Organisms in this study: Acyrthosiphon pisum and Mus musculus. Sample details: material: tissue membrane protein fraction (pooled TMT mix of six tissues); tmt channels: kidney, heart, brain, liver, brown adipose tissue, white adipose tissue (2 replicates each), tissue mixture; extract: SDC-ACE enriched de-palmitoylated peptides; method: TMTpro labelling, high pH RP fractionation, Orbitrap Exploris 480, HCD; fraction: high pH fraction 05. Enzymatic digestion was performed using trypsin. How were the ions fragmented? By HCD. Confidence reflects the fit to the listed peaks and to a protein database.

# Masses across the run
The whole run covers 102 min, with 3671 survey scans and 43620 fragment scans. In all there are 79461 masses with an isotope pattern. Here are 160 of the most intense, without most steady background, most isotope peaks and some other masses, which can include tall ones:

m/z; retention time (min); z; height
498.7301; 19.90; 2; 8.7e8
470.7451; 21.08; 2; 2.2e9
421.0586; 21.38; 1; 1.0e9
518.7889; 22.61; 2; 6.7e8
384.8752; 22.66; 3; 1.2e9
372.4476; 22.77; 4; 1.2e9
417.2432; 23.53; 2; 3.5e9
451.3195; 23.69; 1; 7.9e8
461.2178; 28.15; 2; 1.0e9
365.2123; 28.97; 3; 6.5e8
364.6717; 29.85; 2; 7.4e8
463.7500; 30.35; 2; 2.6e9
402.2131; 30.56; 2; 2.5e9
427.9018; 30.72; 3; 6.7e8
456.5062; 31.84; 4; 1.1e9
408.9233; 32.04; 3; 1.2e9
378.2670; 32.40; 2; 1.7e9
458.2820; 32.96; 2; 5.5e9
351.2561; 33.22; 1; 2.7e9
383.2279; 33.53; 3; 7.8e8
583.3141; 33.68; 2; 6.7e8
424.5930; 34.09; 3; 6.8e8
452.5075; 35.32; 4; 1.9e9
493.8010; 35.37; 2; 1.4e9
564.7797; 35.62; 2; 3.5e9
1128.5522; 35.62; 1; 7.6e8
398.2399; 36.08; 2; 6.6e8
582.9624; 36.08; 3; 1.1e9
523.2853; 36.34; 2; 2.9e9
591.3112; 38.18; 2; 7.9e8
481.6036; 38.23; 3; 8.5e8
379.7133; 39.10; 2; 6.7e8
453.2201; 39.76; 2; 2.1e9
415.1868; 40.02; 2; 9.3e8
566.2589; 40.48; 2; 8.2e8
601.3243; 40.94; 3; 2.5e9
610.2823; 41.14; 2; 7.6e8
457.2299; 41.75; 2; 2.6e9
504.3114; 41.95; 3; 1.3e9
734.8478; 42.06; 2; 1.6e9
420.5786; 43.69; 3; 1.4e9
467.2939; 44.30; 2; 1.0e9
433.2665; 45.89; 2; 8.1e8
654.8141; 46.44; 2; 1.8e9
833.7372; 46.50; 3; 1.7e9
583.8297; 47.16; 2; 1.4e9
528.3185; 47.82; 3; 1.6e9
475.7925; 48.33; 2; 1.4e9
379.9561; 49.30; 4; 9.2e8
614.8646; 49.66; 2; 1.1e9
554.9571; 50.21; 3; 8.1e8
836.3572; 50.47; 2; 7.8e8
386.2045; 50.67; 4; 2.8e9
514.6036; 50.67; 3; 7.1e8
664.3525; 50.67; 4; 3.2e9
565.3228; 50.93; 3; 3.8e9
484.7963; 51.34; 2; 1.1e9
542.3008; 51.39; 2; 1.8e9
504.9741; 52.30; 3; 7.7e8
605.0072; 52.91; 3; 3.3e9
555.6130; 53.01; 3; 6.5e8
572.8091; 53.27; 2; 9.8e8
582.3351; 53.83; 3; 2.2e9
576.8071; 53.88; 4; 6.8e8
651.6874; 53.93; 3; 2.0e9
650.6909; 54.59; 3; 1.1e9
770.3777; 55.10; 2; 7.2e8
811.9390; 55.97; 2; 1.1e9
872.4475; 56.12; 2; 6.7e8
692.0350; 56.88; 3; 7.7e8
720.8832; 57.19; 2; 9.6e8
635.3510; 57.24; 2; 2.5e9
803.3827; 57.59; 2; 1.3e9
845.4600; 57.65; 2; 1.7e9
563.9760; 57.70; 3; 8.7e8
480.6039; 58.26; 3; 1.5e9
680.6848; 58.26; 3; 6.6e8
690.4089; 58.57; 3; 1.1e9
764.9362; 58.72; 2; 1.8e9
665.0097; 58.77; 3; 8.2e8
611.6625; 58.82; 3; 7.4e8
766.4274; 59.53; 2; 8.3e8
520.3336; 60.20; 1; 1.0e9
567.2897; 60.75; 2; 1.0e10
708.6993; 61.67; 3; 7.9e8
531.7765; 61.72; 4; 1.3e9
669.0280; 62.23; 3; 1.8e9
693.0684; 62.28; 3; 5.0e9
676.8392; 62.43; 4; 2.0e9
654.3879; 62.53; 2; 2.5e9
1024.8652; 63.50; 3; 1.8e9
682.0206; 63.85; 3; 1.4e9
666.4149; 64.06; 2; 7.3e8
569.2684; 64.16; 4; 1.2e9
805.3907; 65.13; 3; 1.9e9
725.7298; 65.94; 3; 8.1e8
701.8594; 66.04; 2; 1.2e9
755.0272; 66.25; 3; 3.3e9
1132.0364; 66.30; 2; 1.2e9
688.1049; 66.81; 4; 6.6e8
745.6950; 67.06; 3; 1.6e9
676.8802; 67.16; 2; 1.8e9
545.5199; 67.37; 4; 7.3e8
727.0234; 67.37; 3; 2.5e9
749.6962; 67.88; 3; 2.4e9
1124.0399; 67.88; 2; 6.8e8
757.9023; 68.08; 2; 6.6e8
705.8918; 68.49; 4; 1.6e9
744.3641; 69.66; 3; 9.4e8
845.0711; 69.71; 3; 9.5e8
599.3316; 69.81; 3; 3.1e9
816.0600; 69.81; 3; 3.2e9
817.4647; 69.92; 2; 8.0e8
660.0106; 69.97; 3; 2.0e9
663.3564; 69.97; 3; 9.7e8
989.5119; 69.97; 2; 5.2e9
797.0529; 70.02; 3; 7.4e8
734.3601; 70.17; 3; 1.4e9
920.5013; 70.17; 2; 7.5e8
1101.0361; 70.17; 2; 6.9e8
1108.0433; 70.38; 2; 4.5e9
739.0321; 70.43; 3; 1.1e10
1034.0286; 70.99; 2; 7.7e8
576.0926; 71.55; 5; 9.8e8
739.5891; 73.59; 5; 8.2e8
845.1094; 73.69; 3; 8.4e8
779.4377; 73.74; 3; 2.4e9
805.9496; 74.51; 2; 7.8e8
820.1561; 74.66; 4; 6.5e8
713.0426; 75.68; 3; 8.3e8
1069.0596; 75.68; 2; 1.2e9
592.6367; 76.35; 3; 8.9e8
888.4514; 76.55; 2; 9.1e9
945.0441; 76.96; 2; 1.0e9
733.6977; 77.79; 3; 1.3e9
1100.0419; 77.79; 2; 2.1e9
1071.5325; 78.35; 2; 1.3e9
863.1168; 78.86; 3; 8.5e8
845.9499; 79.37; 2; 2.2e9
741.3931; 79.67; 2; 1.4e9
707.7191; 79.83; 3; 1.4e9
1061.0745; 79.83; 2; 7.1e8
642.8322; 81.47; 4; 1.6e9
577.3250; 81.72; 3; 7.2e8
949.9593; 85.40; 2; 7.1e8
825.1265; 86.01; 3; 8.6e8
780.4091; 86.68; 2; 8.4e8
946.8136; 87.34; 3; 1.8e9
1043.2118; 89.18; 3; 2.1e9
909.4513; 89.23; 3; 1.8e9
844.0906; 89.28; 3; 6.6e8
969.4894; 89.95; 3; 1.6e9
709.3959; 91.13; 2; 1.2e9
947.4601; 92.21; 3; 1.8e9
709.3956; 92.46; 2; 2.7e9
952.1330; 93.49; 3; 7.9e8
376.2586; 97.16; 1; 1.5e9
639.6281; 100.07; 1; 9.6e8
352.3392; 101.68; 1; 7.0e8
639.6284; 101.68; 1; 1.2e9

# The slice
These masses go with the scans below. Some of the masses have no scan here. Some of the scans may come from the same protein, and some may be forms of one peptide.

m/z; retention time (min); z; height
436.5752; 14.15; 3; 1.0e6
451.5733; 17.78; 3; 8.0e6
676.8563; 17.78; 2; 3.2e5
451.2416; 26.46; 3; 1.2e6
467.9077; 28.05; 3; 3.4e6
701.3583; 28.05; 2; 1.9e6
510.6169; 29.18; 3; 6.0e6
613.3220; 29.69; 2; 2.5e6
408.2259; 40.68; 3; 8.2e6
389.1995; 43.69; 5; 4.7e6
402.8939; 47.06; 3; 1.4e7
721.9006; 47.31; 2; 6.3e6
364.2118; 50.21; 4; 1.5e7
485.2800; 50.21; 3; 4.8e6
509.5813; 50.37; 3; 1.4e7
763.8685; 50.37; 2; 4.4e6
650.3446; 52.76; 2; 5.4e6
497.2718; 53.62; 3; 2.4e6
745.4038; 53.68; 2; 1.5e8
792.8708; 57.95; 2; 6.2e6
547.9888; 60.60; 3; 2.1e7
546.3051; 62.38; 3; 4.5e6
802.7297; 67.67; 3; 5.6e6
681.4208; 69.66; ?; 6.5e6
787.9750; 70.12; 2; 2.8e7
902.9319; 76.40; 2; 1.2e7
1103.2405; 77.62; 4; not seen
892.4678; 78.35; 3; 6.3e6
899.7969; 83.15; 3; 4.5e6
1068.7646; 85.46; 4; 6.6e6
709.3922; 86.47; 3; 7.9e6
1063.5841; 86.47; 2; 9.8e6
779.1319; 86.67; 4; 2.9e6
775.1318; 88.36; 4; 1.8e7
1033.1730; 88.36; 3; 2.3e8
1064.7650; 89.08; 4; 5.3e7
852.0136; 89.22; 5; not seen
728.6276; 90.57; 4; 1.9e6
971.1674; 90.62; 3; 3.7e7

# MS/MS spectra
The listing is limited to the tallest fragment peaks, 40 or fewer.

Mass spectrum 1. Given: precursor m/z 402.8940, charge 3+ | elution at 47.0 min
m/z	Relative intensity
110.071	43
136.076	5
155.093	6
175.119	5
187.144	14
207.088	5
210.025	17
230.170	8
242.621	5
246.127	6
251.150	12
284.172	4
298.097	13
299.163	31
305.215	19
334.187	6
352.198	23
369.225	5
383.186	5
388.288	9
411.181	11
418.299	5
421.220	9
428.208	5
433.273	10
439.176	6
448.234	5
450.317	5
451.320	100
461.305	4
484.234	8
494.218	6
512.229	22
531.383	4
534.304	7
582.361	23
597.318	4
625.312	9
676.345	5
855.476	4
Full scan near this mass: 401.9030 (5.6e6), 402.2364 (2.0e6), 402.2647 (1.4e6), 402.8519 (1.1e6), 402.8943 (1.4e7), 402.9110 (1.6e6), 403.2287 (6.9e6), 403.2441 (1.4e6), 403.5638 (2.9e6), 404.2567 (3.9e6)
Interpreted peaks:
y1 451.320
y2 582.361
y4 855.476
b3 352.198
b4 512.229
b5 625.312
b3-H2O 334.187
b4-H2O 494.218
a2 187.144
a4 484.234
a5 597.318
LH internal 251.150
HC[+57.0215] internal 298.097
LHC[+57.0215] internal 411.181
imm. H 110.071
whole tag 305.215
Peptide: TLHC[+57.0215]LMK[+304.2071] - probable
From: Golgi apparatus protein 1 (Glg1, Q61543)

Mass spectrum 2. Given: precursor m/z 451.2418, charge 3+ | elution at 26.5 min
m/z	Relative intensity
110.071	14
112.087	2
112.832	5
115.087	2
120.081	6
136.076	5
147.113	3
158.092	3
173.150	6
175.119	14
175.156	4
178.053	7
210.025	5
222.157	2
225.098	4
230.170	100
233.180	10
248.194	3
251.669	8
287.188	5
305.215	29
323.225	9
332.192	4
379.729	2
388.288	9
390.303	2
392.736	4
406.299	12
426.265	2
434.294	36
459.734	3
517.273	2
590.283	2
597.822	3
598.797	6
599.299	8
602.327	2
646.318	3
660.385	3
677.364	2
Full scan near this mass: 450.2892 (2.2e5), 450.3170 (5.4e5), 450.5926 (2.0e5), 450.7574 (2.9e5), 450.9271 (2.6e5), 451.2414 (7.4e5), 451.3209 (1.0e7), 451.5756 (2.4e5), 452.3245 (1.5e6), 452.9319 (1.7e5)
Interpreted peaks:
y1 175.119
y5 602.327
y7++ 459.734
y1-NH3 158.092
imm. R-NH3 112.087
whole tag 305.215
Peptide: [+304.2071]-EC[+57.0215]RAEVQR - probable
From: Golgi apparatus protein 1 (Glg1, Q61543)

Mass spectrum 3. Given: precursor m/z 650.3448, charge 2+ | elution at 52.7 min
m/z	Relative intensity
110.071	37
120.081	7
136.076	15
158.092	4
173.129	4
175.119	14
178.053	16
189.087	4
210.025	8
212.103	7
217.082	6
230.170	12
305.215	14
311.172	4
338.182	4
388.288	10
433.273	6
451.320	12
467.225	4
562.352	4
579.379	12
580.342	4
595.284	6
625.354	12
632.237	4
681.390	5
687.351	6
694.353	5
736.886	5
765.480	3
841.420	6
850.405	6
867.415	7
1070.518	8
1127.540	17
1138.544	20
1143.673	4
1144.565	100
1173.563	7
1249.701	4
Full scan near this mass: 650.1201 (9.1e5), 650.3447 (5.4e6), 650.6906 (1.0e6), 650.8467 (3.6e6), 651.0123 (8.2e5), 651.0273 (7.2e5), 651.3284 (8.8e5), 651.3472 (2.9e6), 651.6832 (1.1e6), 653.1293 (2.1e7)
Interpreted peaks:
y1 175.119
y7 867.415
b1 433.273
b2 580.342
b3 681.390
b4 841.420
y1-NH3 158.092
imm. F 120.081
whole tag 305.215
Peptide: [+304.2071]-QFTC[+57.0215]LNGR - likely
From: Low-density lipoprotein receptor-related protein 2 (Lrp2, A2ARV4), if the peptide is right

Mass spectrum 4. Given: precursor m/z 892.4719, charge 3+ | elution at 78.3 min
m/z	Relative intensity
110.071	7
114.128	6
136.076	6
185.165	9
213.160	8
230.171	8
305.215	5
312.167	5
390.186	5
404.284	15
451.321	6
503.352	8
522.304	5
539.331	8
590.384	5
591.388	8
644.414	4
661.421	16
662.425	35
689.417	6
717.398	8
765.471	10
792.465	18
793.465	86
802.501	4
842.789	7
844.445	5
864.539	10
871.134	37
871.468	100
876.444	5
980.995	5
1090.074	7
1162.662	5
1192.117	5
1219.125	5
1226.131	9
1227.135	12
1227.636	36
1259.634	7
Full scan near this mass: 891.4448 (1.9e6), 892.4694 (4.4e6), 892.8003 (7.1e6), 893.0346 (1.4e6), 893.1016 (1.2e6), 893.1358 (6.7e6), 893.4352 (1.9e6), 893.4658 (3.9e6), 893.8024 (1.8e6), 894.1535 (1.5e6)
Interpreted peaks:
y5 539.331
b4 689.417
b5 802.501
y3-NH3 312.167
y5-NH3 522.304
y11-CH4SO 1162.662
a3 590.384
a4 661.421
precursor-CH4SO+++ 871.134
whole tag 305.215
precursor-CH4SO+++ 13C 871.468
Peptide: [+304.2071]-EALALC[+57.0215]TDRDLQEM[+15.9949]GIPLGPR - possible
From: Triacylglycerol hydrolase DDHD2 (Ddhd2, Q80Y98), if the peptide is right

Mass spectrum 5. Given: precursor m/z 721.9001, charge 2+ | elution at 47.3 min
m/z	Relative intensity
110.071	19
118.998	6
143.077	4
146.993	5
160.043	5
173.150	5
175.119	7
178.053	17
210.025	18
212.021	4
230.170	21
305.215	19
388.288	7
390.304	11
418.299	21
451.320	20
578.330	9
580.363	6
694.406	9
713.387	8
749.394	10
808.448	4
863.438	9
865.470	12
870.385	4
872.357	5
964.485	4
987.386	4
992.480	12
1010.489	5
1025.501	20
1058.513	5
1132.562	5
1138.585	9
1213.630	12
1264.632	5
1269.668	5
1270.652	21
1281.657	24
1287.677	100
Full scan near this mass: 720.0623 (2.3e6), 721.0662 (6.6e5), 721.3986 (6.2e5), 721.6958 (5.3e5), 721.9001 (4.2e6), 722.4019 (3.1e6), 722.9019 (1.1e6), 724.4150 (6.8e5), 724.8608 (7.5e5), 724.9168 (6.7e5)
Interpreted peaks:
y1 451.320
y2 580.363
y3 694.406
y4 808.448
y5 865.470
y6 1025.501
b1 418.299
b2 578.330
b4 749.394
b5 863.438
b6 992.480
a1 390.304
a6 964.485
precursor-NH3++ 713.387
whole tag 305.215
Peptide: [+304.2071]-LC[+57.0215]GNNEK[+304.2071] - confident
From: Low-density lipoprotein receptor-related protein 2 (Lrp2, A2ARV4)

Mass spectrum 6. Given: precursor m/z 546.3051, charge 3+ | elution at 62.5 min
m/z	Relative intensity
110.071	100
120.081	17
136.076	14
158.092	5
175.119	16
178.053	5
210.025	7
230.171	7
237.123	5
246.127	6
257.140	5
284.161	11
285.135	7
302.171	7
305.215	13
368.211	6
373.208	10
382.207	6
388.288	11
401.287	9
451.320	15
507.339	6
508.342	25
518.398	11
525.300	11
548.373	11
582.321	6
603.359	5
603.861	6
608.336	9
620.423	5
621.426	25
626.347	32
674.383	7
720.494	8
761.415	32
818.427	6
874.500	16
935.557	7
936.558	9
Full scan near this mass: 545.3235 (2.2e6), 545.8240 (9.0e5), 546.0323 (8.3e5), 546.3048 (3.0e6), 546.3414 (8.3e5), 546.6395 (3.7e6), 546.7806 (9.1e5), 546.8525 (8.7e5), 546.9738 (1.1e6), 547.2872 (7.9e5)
Interpreted peaks:
y1 175.119
y3 401.287
y6 674.383
y7 761.415
y8 874.500
b2 525.300
b3 626.347
b4++ 382.207
y1-NH3 158.092
b3-H2O 608.336
LST-H2O internal 284.161
LST internal 302.171
imm. H 110.071
imm. Y 136.076
whole tag 305.215
Peptide: [+304.2071]-GYTHLSTGDLLR - confident
From: Adenylate kinase isoenzyme 1 (Ak1, Q9R0Y5)

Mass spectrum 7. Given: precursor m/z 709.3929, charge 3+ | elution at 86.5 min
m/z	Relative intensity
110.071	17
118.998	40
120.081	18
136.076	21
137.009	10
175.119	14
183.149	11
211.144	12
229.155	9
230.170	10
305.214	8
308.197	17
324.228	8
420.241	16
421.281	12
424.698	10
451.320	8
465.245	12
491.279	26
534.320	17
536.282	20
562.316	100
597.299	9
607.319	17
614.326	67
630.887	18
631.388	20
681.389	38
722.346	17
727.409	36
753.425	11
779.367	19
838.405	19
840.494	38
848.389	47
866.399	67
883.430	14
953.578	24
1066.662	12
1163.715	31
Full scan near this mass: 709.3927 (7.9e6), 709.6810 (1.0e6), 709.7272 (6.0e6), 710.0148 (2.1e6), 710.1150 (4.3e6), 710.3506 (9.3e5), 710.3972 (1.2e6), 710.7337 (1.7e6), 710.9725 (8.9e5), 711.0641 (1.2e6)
Interpreted peaks:
y1 175.119
y5 614.326
y6 727.409
y7 840.494
y8 953.578
y9 1066.662
y10 1163.715
y11++ 630.887
b1 465.245
b2 536.282
b3 607.319
b4 722.346
b5 779.367
b6 866.399
y5-NH3 597.299
b6-H2O 848.389
a6 838.405
PL-CO internal 183.149
PL internal 211.144
PPL internal 308.197
PLL internal 324.228
PPLL internal 421.281
whole tag 305.214
y11++ 13C 631.388
Peptide: [+304.2071]-C[+57.0215]AADGSPPLLLLPENVR - confident
From: Low-density lipoprotein receptor-related protein 2 (Lrp2, A2ARV4)

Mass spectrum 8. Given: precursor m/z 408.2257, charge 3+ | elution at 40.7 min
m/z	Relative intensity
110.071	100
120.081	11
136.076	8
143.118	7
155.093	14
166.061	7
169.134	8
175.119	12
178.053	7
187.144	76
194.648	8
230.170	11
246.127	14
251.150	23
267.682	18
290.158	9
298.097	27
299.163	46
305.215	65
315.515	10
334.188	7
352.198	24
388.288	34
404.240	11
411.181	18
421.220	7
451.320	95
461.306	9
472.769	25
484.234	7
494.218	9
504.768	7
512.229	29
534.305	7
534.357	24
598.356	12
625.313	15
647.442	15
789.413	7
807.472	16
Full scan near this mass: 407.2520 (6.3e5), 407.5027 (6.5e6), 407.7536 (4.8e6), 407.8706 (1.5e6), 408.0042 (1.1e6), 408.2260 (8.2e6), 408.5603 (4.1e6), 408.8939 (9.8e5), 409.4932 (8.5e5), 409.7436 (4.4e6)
Against scan 1, this peptide measures about 16.00 Da heavier. Recurring here: scan 1's b3, b4, b5 and y1. Moved by the same mass: scan 1's y2 to 598.356.
Interpreted peaks:
y1 451.320
y2 598.356
y5++ 504.768
b3 352.198
b4 512.229
b5 625.313
y2-CH4SO 534.357
y3-CH4SO 647.442
y4-CH4SO 807.472
y5-CH4SO++ 472.769
b3-H2O 334.188
b4-H2O 494.218
a2 187.144
a4 484.234
LH internal 251.150
HC[+57.0215] internal 298.097
LHC[+57.0215] internal 411.181
imm. H 110.071
whole tag 305.215
Peptide: TLHC[+57.0215]LM[+15.9949]K[+304.2071] - confident
From: Golgi apparatus protein 1 (Glg1, Q61543)

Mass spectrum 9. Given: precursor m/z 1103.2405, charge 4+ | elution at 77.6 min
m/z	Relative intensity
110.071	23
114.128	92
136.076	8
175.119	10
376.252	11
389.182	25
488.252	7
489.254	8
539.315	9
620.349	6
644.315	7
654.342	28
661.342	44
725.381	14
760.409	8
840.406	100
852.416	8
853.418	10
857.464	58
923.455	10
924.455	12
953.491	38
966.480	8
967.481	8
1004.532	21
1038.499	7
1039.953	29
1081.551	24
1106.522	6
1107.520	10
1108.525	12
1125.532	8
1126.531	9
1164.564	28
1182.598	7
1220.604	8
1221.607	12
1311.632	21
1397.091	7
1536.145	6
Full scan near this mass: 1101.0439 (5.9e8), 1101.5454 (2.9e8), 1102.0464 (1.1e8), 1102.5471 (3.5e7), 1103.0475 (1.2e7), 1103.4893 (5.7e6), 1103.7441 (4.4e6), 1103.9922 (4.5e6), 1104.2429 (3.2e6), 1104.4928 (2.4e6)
Interpreted peaks:
y1 175.119
y5 661.342
y6 760.409
y7 857.464
y8 1004.532
y9 1164.564
y10 1311.632
y17++ 1039.953
y23++ 1397.091
b1 376.252
b2 539.315
b3 654.342
b4 725.381
b5 840.406
b6 953.491
b7 1081.551
b8 1182.598
y5-NH3 644.315
b9-H2O 1221.607
imm. H 110.071
imm. Y 136.076
Peptide: [+304.2071]-AYDADLQTGTNYC[+57.0215]SQTTHPNGDC[+57.0215]SHFC[+57.0215]FPVPNFQR - confident
From: Low-density lipoprotein receptor-related protein 2 (Lrp2, A2ARV4)

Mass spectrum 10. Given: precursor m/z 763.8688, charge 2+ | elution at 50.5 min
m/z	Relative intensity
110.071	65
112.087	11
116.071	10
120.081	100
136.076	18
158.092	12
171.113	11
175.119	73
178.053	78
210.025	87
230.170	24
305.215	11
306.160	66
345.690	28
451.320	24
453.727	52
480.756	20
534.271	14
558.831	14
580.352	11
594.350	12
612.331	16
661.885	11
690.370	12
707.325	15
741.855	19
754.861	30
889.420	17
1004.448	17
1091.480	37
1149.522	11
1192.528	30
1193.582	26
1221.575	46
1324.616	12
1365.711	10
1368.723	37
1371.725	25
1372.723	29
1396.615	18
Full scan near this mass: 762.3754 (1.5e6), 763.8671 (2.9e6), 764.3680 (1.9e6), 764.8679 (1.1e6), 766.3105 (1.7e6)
Interpreted peaks:
y1 175.119
y2 306.160
y4 534.271
y5 690.370
y7++ 453.727
y12++ 707.325
b2 171.113
b11 1221.575
y1-NH3 158.092
y7-NH3 889.420
y8-NH3 1004.448
y9-NH3 1091.480
y10-NH3 1192.528
y12-NH3 1396.615
a11 1193.582
precursor-H2O++ 754.861
imm. R-NH3 112.087
imm. F 120.081
Peptide: LGFTSDTDRVEMR - confident
From: Ankyrin-1 (Ank1, Q02357)

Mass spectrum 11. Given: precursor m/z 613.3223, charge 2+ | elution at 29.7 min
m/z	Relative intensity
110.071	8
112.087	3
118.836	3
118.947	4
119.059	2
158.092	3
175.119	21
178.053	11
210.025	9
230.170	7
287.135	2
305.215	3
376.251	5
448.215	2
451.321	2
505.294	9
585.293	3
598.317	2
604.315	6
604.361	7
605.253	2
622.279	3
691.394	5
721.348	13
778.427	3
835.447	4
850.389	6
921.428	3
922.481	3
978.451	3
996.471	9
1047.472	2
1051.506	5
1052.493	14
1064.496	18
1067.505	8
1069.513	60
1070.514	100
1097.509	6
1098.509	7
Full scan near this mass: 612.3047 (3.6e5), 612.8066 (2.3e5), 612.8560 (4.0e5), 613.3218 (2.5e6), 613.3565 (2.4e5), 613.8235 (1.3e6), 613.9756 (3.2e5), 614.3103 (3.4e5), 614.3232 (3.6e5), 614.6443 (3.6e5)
Interpreted peaks:
y1 175.119
y4 448.215
y6 622.279
y7 721.348
y8 850.389
b1 376.251
b2 505.294
b3 604.361
b4 691.394
b5 778.427
b6 835.447
b7 922.481
y1-NH3 158.092
y2-NH3 287.135
y6-NH3 605.253
precursor-H2O++ 604.315
imm. R-NH3 112.087
whole tag 305.215
Peptide: [+304.2071]-AEVSSGSER - confident
From: Adenylate kinase isoenzyme 1 (Ak1, Q9R0Y5)

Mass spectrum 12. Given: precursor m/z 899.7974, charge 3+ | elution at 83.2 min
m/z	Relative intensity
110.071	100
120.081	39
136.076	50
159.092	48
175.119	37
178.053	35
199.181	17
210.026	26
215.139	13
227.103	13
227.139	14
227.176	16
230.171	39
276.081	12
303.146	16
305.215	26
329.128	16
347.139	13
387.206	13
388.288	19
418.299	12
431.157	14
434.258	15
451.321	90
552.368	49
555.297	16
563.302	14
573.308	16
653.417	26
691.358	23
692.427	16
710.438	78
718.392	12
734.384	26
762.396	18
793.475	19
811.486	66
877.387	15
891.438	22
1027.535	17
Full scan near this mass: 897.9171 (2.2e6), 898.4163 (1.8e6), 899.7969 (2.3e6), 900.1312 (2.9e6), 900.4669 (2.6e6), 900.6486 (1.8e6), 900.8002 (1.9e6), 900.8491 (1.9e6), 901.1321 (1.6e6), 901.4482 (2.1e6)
Interpreted peaks:
y1 451.321
y2 552.368
y3 653.417
y4 710.438
y5 811.486
b2 227.176
b3 387.206
b5 573.308
y4-H2O 692.427
y5-H2O 793.475
b5-H2O 555.297
a2 199.181
IT internal 215.139
C[+57.0215]SV-H2O internal 329.128
C[+57.0215]SV internal 347.139
WED internal 431.157
imm. W 159.092
whole tag 305.215
Peptide: LLC[+57.0215]SVIGGTDQAQWEDITGTTK[+304.2071] - probable
From: Ankyrin-1 (Ank1, Q02357)

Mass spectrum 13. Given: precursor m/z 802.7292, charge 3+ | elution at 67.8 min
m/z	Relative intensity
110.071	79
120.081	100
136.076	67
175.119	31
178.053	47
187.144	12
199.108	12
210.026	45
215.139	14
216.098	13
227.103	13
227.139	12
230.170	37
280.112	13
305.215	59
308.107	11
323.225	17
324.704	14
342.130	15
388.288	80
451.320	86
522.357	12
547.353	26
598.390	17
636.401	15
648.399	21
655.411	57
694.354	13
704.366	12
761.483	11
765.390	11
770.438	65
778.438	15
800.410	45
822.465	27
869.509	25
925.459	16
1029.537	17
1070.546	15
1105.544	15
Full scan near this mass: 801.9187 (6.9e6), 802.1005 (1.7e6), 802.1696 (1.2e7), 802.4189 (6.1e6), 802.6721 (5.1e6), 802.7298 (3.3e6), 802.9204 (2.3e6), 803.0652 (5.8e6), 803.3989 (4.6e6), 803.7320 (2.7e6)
Interpreted peaks:
y1 451.320
y2 598.390
y3 655.411
y4 770.438
y5 869.509
y6 1029.537
b5 778.438
b7 1070.546
imm. F 120.081
imm. Y 136.076
whole tag 305.215
Peptide: NSK[+304.2071]GSYEC[+57.0215]FC[+57.0215]VDGFK[+304.2071] - confident
From: Low-density lipoprotein receptor-related protein 2 (Lrp2, A2ARV4)

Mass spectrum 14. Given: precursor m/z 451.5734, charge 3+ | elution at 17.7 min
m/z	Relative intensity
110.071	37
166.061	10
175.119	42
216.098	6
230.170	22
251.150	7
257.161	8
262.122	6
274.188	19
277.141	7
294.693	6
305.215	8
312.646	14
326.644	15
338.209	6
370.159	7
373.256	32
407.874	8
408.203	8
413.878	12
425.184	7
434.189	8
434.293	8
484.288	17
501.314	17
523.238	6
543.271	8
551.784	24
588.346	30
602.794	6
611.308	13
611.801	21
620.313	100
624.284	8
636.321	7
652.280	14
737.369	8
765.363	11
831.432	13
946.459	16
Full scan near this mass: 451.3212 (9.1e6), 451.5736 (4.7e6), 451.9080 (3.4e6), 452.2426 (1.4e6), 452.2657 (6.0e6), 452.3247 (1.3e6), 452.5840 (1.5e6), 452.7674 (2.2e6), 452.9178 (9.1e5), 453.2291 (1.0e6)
Interpreted peaks:
y1 175.119
y2 274.188
y3 373.256
y4 501.314
y5 588.346
y8 831.432
y9 946.459
y10++ 551.784
y11++ 620.313
y11+++ 413.878
b2 251.150
b6 636.321
b7 765.363
y2-NH3 257.161
y4-NH3 484.288
y10-NH3++ 543.271
y11-H2O++ 611.308
y11-NH3++ 611.801
a7 737.369
SQ internal 216.098
imm. H 110.071
Peptide: IHRDGGESQVVR - confident
From: Low-density lipoprotein receptor-related protein 2 (Lrp2, A2ARV4)

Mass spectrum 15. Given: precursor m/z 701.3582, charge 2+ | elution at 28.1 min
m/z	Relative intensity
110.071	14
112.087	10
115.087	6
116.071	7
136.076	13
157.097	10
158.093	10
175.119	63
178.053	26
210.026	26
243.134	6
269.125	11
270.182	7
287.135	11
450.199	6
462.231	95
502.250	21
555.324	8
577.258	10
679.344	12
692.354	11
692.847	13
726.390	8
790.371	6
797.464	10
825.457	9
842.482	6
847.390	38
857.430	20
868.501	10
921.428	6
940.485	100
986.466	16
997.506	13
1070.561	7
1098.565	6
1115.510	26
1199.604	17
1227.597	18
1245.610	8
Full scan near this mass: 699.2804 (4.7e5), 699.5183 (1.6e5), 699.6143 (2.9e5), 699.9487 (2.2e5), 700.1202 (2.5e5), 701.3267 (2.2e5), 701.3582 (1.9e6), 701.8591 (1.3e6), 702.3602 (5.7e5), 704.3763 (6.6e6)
Interpreted peaks:
y1 175.119
y4 462.231
y5 577.258
y7 790.371
y8 847.390
y9++ 502.250
y11 1245.610
b2 157.097
b3 270.182
b5 555.324
b7 726.390
b8 825.457
b9 940.485
b10 997.506
b11 1098.565
b12 1227.597
y1-NH3 158.093
y2-NH3 287.135
y9-NH3 986.466
y10-NH3 1115.510
a8 797.464
a11 1070.561
a12 1199.604
precursor-H2O++ 692.354
precursor-NH3++ 692.847
IE internal 243.134
imm. R-NH3 112.087
Peptide: GVIERGNVDGTER - confident
From: Low-density lipoprotein receptor-related protein 2 (Lrp2, A2ARV4)

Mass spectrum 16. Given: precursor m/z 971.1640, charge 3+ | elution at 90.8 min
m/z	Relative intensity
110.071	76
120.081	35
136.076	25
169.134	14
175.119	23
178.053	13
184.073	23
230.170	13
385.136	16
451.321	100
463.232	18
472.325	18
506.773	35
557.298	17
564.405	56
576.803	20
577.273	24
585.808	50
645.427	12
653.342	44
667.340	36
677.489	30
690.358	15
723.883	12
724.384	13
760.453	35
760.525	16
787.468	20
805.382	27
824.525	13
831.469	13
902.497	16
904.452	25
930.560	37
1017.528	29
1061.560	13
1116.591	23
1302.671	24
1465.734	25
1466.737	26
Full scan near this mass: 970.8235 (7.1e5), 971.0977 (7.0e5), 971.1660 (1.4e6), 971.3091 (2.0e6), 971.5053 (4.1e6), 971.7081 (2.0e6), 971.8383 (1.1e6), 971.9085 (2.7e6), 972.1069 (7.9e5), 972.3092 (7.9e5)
Interpreted peaks:
y1 175.119
y4 472.325
y7 787.468
y8 902.497
y9 1017.528
y10 1116.591
y11 1302.671
y12 1465.734
b4 645.427
b5 760.453
b7++ 506.773
b8++ 557.298
b9++ 585.808
b10++ 667.340
b11++ 723.883
b9-H2O++ 576.803
IYW internal 463.232
imm. H 110.071
imm. Y 136.076
b11++ 13C 724.384
y12 13C 1466.737
Peptide: [+304.2071]-GLAVDHDTGYIYWVDDSLDIIAR - confident
From: Low-density lipoprotein receptor-related protein 2 (Lrp2, A2ARV4)

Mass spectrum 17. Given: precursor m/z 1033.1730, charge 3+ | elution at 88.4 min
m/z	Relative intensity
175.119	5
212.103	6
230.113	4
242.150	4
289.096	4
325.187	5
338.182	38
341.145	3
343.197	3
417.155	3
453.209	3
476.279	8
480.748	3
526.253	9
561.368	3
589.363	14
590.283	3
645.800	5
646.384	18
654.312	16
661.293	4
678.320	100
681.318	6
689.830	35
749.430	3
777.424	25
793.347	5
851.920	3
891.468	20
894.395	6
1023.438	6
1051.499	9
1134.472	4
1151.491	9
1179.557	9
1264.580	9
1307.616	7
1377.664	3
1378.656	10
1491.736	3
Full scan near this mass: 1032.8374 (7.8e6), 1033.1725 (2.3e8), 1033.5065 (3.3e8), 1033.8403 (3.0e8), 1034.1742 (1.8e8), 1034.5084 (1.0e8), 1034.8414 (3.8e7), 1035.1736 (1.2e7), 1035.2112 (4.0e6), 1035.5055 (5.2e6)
Interpreted peaks:
y1 175.119
y2 338.182
y3 453.209
y6 678.320
y7 793.347
y8 894.395
y9 1023.438
y10 1151.491
y11 1264.580
y12 1377.664
b2 476.279
b3 589.363
b4 646.384
b5 777.424
b6 891.468
b7 1051.499
b8 1179.557
b9 1307.616
b10 1378.656
b11 1491.736
y6-NH3 661.293
y10-NH3 1134.472
y15-NH3++ 851.920
a3 561.368
a5 749.430
QT-H2O internal 212.103
QT internal 230.113
LQ internal 242.150
C[+57.0215]Q internal 289.096
LQT-H2O internal 325.187
DPGA internal 341.145
LQT internal 343.197
C[+57.0215]QQ internal 417.155
Peptide: [+304.2071]-GNLGMNC[+57.0215]QQALQTLIQETDPGADYR - confident
From: Golgi apparatus protein 1 (Glg1, Q61543)

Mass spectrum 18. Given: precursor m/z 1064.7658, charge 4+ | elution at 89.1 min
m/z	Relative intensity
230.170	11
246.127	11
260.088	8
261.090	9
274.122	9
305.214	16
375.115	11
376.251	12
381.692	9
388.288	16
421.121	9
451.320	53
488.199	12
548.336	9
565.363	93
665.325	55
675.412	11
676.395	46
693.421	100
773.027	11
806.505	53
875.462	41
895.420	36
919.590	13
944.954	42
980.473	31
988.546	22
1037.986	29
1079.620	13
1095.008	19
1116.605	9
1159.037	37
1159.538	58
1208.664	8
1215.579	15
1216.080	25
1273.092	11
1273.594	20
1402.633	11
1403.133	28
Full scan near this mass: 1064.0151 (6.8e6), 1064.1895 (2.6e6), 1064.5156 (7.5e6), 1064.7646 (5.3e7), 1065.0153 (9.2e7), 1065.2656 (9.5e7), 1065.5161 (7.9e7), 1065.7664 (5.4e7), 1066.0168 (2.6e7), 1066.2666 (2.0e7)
Interpreted peaks:
y1 451.320
y2 565.363
y3 693.421
y4 806.505
y5 919.590
y6 1079.620
y7 1208.664
b1 376.251
b3 665.325
b5 875.462
b6 988.546
b7 1116.605
b12++ 895.420
b13++ 944.954
b14++ 980.473
b15++ 1037.986
b16++ 1095.008
b17++ 1159.037
b18++ 1215.579
b19++ 1273.092
b22++ 1402.633
y2-NH3 548.336
y3-H2O 675.412
y3-NH3 676.395
C[+57.0215]L-CO internal 246.127
DSG internal 260.088
ME internal 261.090
C[+57.0215]L internal 274.122
DSGD internal 375.115
MEC[+57.0215] internal 421.121
whole tag 305.214
b17++ 13C 1159.538
b18++ 13C 1216.080
b19++ 13C 1273.594
b22++ 13C 1403.133
Peptide: [+304.2071]-AC[+57.0215]EPIIQNFC[+57.0215]HDVADNQIDSGDLMEC[+57.0215]LIQNK[+304.2071] - confident
From: Golgi apparatus protein 1 (Glg1, Q61543)

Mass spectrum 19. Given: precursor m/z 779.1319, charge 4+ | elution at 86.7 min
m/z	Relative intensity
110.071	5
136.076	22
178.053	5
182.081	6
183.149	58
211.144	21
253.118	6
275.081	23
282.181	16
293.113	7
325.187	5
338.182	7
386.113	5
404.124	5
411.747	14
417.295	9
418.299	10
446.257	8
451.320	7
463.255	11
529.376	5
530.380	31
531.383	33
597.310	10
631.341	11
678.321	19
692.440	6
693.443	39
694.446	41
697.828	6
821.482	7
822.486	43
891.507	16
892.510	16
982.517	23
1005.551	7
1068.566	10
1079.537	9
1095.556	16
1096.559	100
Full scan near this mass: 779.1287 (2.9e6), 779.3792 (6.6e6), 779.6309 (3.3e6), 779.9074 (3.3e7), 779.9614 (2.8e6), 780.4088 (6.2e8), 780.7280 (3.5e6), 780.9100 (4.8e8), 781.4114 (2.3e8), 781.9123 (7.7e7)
Interpreted peaks:
y2 338.182
y6 678.321
imm. Y 136.076
Peptide: [+304.2071]-GNLGM[+15.9949]NC[+57.0215]QQALQTLIQETDPGADYR - possible
From: Golgi apparatus protein 1 (Glg1, Q61543), if the peptide is right

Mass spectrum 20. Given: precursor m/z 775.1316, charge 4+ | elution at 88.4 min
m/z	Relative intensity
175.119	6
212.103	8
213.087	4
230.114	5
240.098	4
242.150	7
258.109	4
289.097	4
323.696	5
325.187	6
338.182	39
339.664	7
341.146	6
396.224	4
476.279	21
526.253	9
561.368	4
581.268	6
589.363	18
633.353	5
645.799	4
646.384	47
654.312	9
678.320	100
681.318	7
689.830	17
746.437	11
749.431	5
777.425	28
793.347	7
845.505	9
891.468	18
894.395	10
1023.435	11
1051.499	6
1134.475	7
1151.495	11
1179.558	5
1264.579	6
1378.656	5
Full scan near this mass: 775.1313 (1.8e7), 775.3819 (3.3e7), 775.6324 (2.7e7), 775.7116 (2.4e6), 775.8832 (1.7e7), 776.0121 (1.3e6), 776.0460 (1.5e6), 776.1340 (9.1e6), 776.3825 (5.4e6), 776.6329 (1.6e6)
The same neutral mass as scan 17, at another charge and at about the same time. Shared peaks include scan 17's y1, y2, y6, y7, y8, y9, y10 and y11.
Interpreted peaks:
y1 175.119
y2 338.182
y5 581.268
y6 678.320
y6++ 339.664
y7 793.347
y8 894.395
y9 1023.435
y10 1151.495
y11 1264.579
b2 476.279
b3 589.363
b4 646.384
b5 777.425
b6 891.468
b7 1051.499
b8 1179.558
b10 1378.656
y10-NH3 1134.475
a3 561.368
a5 749.431
QT-H2O internal 212.103
DP internal 213.087
QT internal 230.114
QE-H2O internal 240.098
LQ internal 242.150
QE internal 258.109
C[+57.0215]Q internal 289.097
DPGA internal 341.146
Peptide: [+304.2071]-GNLGMNC[+57.0215]QQALQTLIQETDPGADYR - confident
From: Golgi apparatus protein 1 (Glg1, Q61543)

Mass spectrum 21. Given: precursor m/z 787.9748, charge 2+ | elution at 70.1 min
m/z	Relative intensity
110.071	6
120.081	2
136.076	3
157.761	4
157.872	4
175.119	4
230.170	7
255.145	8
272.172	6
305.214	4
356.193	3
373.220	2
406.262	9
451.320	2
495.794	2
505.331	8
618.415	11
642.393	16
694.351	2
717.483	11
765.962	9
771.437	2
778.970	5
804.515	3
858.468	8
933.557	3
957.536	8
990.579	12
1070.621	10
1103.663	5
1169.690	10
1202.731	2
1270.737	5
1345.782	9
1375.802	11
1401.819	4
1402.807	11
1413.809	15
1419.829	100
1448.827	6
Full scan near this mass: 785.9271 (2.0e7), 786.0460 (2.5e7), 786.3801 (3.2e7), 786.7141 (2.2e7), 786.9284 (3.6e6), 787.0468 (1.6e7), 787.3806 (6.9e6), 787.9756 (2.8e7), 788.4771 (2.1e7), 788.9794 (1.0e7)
Interpreted peaks:
y1 175.119
y2 272.172
y3 373.220
y6 642.393
y7 771.437
y8 858.468
y9 957.536
y10 1070.621
y11 1169.690
b1 406.262
b2 505.331
b3 618.415
b4 717.483
b5 804.515
b6 933.557
b7 990.579
b8 1103.663
b9 1202.731
y2-NH3 255.145
y3-NH3 356.193
precursor-H2O++ 778.970
whole tag 305.214
Peptide: [+304.2071]-TVLVSEGIVTPR - confident
From: Low-density lipoprotein receptor-related protein 2 (Lrp2, A2ARV4)

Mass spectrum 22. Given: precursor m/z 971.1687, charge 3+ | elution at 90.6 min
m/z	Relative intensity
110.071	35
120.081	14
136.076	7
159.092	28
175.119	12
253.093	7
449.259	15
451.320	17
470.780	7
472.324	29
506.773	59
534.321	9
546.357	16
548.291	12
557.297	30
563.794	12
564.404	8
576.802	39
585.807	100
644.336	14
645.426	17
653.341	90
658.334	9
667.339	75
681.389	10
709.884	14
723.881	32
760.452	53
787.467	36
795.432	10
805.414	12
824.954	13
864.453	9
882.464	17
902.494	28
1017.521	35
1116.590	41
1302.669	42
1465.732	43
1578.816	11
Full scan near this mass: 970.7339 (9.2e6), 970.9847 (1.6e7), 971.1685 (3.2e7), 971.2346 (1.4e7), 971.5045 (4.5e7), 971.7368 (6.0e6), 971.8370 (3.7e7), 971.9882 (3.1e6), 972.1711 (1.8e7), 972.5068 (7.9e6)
The same precursor as scan 16 and at about the same time. Shared peaks include scan 16's y1, y4, y7, y8, y9, y10, y11 and y12.
Interpreted peaks:
y1 175.119
y4 472.324
y7 787.467
y8 902.494
y9 1017.521
y10 1116.590
y11 1302.669
y12 1465.732
y13 1578.816
b3 546.357
b4 645.426
b5 760.452
b6++ 449.259
b7++ 506.773
b8++ 557.297
b9++ 585.807
b10++ 667.339
b11++ 723.881
b12++ 805.414
b8-H2O++ 548.291
b9-H2O++ 576.802
b10-H2O++ 658.334
DH internal 253.093
imm. H 110.071
imm. Y 136.076
imm. W 159.092
Peptide: [+304.2071]-GLAVDHDTGYIYWVDDSLDIIAR - confident
From: Low-density lipoprotein receptor-related protein 2 (Lrp2, A2ARV4)

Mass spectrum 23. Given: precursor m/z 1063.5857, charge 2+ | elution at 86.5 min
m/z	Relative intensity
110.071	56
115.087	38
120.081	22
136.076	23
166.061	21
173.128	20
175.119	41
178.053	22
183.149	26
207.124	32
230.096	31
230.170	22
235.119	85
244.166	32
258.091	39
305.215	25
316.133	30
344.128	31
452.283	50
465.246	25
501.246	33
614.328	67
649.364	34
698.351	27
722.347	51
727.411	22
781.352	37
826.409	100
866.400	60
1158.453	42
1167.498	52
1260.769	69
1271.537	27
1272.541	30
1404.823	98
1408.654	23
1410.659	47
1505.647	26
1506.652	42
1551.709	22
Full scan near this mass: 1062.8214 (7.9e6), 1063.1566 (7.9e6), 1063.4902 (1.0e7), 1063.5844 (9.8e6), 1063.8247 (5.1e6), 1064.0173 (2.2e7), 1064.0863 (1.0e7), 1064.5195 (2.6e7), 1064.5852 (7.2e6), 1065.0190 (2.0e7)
The same neutral mass as scan 7, in a different charge state and at about the same time. Shared peaks include scan 7's b1, b4, b6, y1, y5 and y6.
Interpreted peaks:
y1 175.119
y5 614.328
y6 727.411
y11 1260.769
y13 1404.823
b1 465.246
b4 722.347
b6 866.400
whole tag 305.215
Peptide: [+304.2071]-C[+57.0215]AADGSPPLLLLPENVR - probable
From: Low-density lipoprotein receptor-related protein 2 (Lrp2, A2ARV4)

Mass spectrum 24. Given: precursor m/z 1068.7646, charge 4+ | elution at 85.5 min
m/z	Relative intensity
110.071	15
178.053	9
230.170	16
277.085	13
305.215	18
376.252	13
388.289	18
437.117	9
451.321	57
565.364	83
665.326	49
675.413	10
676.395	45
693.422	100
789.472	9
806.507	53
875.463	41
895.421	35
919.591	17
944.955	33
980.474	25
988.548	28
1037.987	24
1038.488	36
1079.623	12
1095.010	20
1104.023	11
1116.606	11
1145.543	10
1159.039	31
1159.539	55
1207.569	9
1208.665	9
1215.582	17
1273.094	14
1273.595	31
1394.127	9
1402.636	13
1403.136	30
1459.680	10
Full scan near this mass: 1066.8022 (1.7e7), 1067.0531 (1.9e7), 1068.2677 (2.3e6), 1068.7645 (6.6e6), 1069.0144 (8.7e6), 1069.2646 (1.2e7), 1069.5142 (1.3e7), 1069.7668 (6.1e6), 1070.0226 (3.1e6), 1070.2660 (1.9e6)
Against scan 18, this peptide measures about 16.00 Da heavier. Shared peaks include that scan's b22++, y1, y2, y3, y4, y5, y6 and y7.
Interpreted peaks:
y1 451.321
y2 565.364
y3 693.422
y4 806.507
y5 919.591
y6 1079.623
y7 1208.665
b1 376.252
b3 665.326
b5 875.463
b6 988.548
b7 1116.606
b12++ 895.421
b13++ 944.955
b14++ 980.474
b15++ 1037.987
b16++ 1095.010
b17++ 1159.039
b18++ 1215.582
b19++ 1273.094
b22++ 1402.636
y3-H2O 675.413
y3-NH3 676.395
b22-NH3++ 1394.127
M[+15.9949]E internal 277.085
M[+15.9949]EC[+57.0215] internal 437.117
imm. H 110.071
whole tag 305.215
b15++ 13C 1038.488
b17++ 13C 1159.539
b19++ 13C 1273.595
b22++ 13C 1403.136
Peptide: [+304.2071]-AC[+57.0215]EPIIQNFC[+57.0215]HDVADNQIDSGDLM[+15.9949]EC[+57.0215]LIQNK[+304.2071] - confident
From: Golgi apparatus protein 1 (Glg1, Q61543)

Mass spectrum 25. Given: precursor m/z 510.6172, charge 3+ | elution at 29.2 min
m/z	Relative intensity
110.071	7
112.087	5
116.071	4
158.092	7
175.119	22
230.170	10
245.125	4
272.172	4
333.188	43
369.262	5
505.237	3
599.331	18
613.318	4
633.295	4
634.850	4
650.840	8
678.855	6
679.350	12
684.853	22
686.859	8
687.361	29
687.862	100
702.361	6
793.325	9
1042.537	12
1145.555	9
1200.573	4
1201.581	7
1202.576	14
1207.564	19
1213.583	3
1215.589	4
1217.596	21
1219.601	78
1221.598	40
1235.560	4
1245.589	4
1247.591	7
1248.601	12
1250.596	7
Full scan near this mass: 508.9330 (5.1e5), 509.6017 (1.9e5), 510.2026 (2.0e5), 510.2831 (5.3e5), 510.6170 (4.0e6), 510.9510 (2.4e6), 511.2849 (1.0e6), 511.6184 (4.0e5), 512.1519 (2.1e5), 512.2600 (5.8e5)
Interpreted peaks:
y1 175.119
y3 333.188
y5 505.237
y6 633.295
y7 793.325
b1++ 369.262
b5++ 599.331
b6++ 634.850
y1-NH3 158.092
y2-NH3 245.125
imm. R-NH3 112.087
Peptide: [+304.2071]-K[+304.2071]C[+57.0215]QGDASR - confident
From: Golgi apparatus protein 1 (Glg1, Q61543)

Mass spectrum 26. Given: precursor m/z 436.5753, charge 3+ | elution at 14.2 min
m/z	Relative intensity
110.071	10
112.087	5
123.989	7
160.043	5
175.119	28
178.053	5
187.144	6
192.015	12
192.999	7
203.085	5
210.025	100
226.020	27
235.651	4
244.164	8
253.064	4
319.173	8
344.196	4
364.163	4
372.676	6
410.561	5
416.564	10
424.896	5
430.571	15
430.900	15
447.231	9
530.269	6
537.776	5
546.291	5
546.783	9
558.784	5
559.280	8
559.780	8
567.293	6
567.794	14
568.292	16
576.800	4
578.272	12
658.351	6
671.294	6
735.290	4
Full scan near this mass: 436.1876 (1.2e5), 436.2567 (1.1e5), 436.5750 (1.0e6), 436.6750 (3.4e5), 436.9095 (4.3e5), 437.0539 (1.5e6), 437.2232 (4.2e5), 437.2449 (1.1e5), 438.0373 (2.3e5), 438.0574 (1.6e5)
Interpreted peaks: none made
Peptide: unidentified

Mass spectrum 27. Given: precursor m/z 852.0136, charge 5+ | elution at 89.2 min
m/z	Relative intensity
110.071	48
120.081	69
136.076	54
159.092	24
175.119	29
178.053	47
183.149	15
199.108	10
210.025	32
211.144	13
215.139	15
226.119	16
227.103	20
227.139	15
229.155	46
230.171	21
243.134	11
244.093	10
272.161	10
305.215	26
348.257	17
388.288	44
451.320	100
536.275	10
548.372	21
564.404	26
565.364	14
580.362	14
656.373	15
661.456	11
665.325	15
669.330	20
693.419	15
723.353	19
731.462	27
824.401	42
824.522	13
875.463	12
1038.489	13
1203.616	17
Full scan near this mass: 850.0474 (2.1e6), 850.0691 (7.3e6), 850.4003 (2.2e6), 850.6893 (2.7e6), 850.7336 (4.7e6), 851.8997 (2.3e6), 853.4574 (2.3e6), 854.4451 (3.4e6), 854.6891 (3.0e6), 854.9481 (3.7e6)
Same neutral mass as scan 18, at another charge and at about the same time. Shared peaks include that scan's b3, b5, y1, y2 and y3.
Interpreted peaks:
y1 451.320
y2 565.364
y3 693.419
b3 665.325
b5 875.463
a1 348.257
imm. H 110.071
imm. F 120.081
whole tag 305.215
Peptide: [+304.2071]-AC[+57.0215]EPIIQNFC[+57.0215]HDVADNQIDSGDLMEC[+57.0215]LIQNK[+304.2071] - possible
From: Golgi apparatus protein 1 (Glg1, Q61543), if the peptide is right

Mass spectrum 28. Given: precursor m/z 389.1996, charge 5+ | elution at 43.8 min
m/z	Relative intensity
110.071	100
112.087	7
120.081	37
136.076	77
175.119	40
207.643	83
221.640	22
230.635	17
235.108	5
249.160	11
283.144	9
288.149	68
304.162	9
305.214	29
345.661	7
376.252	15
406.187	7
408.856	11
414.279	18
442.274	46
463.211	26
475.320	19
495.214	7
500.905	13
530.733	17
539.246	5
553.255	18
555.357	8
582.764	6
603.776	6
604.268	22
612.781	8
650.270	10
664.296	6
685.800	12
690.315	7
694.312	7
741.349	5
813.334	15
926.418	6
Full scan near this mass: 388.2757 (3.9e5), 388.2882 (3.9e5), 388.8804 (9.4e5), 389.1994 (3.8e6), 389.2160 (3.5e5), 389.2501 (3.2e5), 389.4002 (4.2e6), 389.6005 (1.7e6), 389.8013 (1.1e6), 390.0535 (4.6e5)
Interpreted peaks:
y1 175.119
y2 304.162
y3++ 230.635
y4++ 288.149
y5 690.315
y5++ 345.661
y8++ 539.246
y9++ 612.781
y9+++ 408.856
y10++ 694.312
y10+++ 463.211
y11+++ 500.905
b1 442.274
b1++ 221.640
b2 555.357
y7-NH3++ 495.214
y8-NH3++ 530.733
y9-H2O++ 603.776
y9-NH3++ 604.268
y10-NH3++ 685.800
a1 414.279
imm. H 110.071
imm. R-NH3 112.087
imm. F 120.081
imm. Y 136.076
whole tag 305.214
Peptide: [+304.2071]-HLYFAC[+57.0215]RDDRER - confident
From: Golgi apparatus protein 1 (Glg1, Q61543)

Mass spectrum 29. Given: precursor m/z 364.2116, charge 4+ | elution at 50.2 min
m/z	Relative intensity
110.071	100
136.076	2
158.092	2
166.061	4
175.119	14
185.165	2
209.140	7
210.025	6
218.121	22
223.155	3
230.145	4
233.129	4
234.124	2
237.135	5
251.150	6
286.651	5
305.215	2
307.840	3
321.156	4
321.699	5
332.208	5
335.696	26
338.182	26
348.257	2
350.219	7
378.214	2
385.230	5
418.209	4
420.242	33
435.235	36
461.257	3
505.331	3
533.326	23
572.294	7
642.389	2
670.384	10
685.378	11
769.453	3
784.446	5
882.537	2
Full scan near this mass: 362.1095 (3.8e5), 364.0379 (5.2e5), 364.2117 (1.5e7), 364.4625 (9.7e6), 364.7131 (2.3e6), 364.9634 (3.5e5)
Interpreted peaks:
y1 175.119
y2 338.182
y3 435.235
y3++ 218.121
y4 572.294
y4++ 286.651
y5 685.378
y6 784.446
y7++ 461.257
y7+++ 307.840
b1 420.242
b2 533.326
b3 670.384
b3++ 335.696
b4 769.453
b4++ 385.230
b5 882.537
y1-NH3 158.092
y2-NH3 321.156
y3-NH3 418.209
a2 505.331
a3 642.389
HV-CO internal 209.140
IH-CO internal 223.155
HV internal 237.135
IH internal 251.150
IHV internal 350.219
imm. H 110.071
imm. Y 136.076
whole tag 305.215
Peptide: [+304.2071]-DIHVLHPYR - confident
From: Low-density lipoprotein receptor-related protein 2 (Lrp2, A2ARV4)

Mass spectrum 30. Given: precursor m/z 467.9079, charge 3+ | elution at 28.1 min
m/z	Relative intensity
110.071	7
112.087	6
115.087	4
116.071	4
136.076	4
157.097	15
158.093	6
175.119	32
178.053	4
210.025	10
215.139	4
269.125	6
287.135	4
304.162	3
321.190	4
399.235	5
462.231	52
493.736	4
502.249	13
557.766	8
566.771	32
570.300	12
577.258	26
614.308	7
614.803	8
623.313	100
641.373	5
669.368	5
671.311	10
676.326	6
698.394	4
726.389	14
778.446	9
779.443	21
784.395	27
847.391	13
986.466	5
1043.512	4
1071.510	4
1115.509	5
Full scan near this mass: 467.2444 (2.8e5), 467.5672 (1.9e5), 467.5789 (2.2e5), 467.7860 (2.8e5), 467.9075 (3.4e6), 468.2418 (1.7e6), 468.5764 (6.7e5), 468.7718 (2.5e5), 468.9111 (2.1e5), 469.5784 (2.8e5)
Same neutral mass as scan 15, in a different charge state and at about the same time. Recurring here: scan 15's b2, b7, y1, y4, y5, y8 and y9++.
Interpreted peaks:
y1 175.119
y2 304.162
y4 462.231
y5 577.258
y6 676.326
y8 847.391
y9++ 502.249
y10++ 566.771
y11++ 623.313
b2 157.097
b7 726.389
b12++ 614.308
y1-NH3 158.093
y2-NH3 287.135
y9-NH3 986.466
y9-NH3++ 493.736
y10-NH3 1115.509
y10-H2O++ 557.766
y11-NH3++ 614.803
a7 698.394
IER internal 399.235
imm. R-NH3 112.087
Peptide: GVIERGNVDGTER - confident
From: Low-density lipoprotein receptor-related protein 2 (Lrp2, A2ARV4)

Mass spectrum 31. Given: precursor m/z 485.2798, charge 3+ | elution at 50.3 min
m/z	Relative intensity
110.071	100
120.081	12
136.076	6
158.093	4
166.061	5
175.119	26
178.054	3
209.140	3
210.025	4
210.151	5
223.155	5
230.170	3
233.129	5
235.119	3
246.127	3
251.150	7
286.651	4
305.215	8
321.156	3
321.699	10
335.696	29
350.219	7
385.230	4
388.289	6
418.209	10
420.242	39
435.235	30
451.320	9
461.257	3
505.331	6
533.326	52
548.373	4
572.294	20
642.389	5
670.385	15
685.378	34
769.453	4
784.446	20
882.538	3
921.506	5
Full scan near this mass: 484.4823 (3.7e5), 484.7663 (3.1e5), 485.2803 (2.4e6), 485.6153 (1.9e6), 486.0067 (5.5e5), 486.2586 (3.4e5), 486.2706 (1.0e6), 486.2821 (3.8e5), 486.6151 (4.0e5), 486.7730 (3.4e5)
The same neutral mass as scan 29, at another charge and at about the same time. The peaks in common include that scan's b5, y1, y3, y4, y4++, y5, y6 and y7++.
Interpreted peaks:
y1 175.119
y3 435.235
y4 572.294
y4++ 286.651
y5 685.378
y6 784.446
y7 921.506
y7++ 461.257
b1 420.242
b2 533.326
b3 670.385
b3++ 335.696
b4 769.453
b4++ 385.230
b5 882.538
y1-NH3 158.093
y2-NH3 321.156
y3-NH3 418.209
a2 505.331
a3 642.389
IH-CO internal 223.155
HP internal 235.119
IH internal 251.150
IHV internal 350.219
imm. H 110.071
imm. Y 136.076
whole tag 305.215
Peptide: [+304.2071]-DIHVLHPYR - confident
From: Low-density lipoprotein receptor-related protein 2 (Lrp2, A2ARV4)

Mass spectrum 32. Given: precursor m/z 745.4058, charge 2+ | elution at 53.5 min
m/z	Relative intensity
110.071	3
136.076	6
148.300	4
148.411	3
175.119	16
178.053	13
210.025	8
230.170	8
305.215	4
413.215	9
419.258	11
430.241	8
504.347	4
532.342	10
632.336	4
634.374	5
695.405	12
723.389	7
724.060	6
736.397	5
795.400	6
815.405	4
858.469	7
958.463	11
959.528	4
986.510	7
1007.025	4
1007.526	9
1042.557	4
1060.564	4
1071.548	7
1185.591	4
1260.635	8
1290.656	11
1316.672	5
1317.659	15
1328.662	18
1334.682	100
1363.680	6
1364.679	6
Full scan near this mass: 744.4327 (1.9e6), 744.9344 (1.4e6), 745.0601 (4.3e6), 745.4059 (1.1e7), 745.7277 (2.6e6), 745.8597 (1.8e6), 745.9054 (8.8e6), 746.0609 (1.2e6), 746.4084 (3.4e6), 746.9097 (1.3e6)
Interpreted peaks:
y1 175.119
y4 430.241
y6 632.336
y7 795.400
y8 958.463
y9 1071.548
b1 419.258
b2 532.342
b3 695.405
b4 858.469
b6 1060.564
y4-NH3 413.215
b6-H2O 1042.557
a2 504.347
precursor-H2O++ 736.397
imm. Y 136.076
whole tag 305.215
Peptide: [+304.2071]-NIYYTTPASR - confident
From: Low-density lipoprotein receptor-related protein 2 (Lrp2, A2ARV4)

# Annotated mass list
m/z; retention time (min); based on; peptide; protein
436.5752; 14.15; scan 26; not assigned; -
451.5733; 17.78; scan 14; IHRDGGESQVVR; Lrp2
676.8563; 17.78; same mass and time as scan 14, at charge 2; IHRDGGESQVVR; Lrp2
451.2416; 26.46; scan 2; [+304.2071]-EC[+57.0215]RAEVQR; Glg1
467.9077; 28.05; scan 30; GVIERGNVDGTER; Lrp2
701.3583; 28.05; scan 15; GVIERGNVDGTER; Lrp2
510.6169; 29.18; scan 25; [+304.2071]-K[+304.2071]C[+57.0215]QGDASR; Glg1
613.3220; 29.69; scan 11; [+304.2071]-AEVSSGSER; Ak1
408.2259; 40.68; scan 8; TLHC[+57.0215]LM[+15.9949]K[+304.2071]; Glg1
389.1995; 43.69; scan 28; [+304.2071]-HLYFAC[+57.0215]RDDRER; Glg1
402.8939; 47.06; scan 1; TLHC[+57.0215]LMK[+304.2071]; Glg1
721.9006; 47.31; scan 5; [+304.2071]-LC[+57.0215]GNNEK[+304.2071]; Lrp2
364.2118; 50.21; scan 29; [+304.2071]-DIHVLHPYR; Lrp2
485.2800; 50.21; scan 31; [+304.2071]-DIHVLHPYR; Lrp2
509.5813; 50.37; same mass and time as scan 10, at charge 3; LGFTSDTDRVEMR; Ank1
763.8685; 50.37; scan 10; LGFTSDTDRVEMR; Ank1
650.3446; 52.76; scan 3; [+304.2071]-QFTC[+57.0215]LNGR (uncertain); Lrp2, if the peptide is right
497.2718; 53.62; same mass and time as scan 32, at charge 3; [+304.2071]-NIYYTTPASR; Lrp2
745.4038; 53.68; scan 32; [+304.2071]-NIYYTTPASR; Lrp2
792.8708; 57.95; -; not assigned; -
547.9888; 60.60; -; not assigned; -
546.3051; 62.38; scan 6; [+304.2071]-GYTHLSTGDLLR; Ak1
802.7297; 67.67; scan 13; NSK[+304.2071]GSYEC[+57.0215]FC[+57.0215]VDGFK[+304.2071]; Lrp2
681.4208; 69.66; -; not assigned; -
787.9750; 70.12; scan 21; [+304.2071]-TVLVSEGIVTPR; Lrp2
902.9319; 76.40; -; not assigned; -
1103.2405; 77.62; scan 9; [+304.2071]-AYDADLQTGTNYC[+57.0215]SQTTHPNGDC[+57.0215]SHFC[+57.0215]FPVPNFQR; Lrp2
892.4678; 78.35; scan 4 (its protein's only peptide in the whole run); [+304.2071]-EALALC[+57.0215]TDRDLQEM[+15.9949]GIPLGPR (uncertain); Ddhd2, if the peptide is right (rests on one peptide)
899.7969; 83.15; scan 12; LLC[+57.0215]SVIGGTDQAQWEDITGTTK[+304.2071]; Ank1
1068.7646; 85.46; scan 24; [+304.2071]-AC[+57.0215]EPIIQNFC[+57.0215]HDVADNQIDSGDLM[+15.9949]EC[+57.0215]LIQNK[+304.2071]; Glg1
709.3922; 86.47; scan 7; [+304.2071]-C[+57.0215]AADGSPPLLLLPENVR; Lrp2
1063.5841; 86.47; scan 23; [+304.2071]-C[+57.0215]AADGSPPLLLLPENVR; Lrp2
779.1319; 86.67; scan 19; [+304.2071]-GNLGM[+15.9949]NC[+57.0215]QQALQTLIQETDPGADYR (uncertain); Glg1, if the peptide is right
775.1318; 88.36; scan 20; [+304.2071]-GNLGMNC[+57.0215]QQALQTLIQETDPGADYR; Glg1
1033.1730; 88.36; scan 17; [+304.2071]-GNLGMNC[+57.0215]QQALQTLIQETDPGADYR; Glg1
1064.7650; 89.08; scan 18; [+304.2071]-AC[+57.0215]EPIIQNFC[+57.0215]HDVADNQIDSGDLMEC[+57.0215]LIQNK[+304.2071]; Glg1
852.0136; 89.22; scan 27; [+304.2071]-AC[+57.0215]EPIIQNFC[+57.0215]HDVADNQIDSGDLMEC[+57.0215]LIQNK[+304.2071] (uncertain); Glg1, if the peptide is right
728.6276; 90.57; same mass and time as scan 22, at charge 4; [+304.2071]-GLAVDHDTGYIYWVDDSLDIIAR; Lrp2
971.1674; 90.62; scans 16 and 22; [+304.2071]-GLAVDHDTGYIYWVDDSLDIIAR; Lrp2

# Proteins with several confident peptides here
- Scans 1, 2, 8, 17, 18, 20, 24, 25 and 28: 6 peptides of Golgi apparatus protein 1 (Glg1, Q61543). These scans cover residues 307-318, 457-463, 470-494, 562-569, 609-616 and 691-721 of its 1175 residues. Scans 19 and 27 may belong here too.
- Scans 5, 7, 9, 13, 14, 15, 16, 21, 22, 23, 29, 30, 31 and 32: 10 peptides of Low-density lipoprotein receptor-related protein 2 (Lrp2, A2ARV4). These scans cover residues 961-995, 1835-1844, 1942-1954, 2227-2273, 3455-3463, 3520-3526, 4025-4039 and 4049-4065 of its 4660 residues. Scan 3 may belong here too.
- Scans 6 and 11: 2 peptides of Adenylate kinase isoenzyme 1 (Ak1, Q9R0Y5). These scans cover residues 33-53 of its 194 residues.
- Scans 10 and 12: 2 peptides of Ankyrin-1 (Ank1, Q02357). These scans cover residues 1168-1189 and 1390-1402 of its 1862 residues.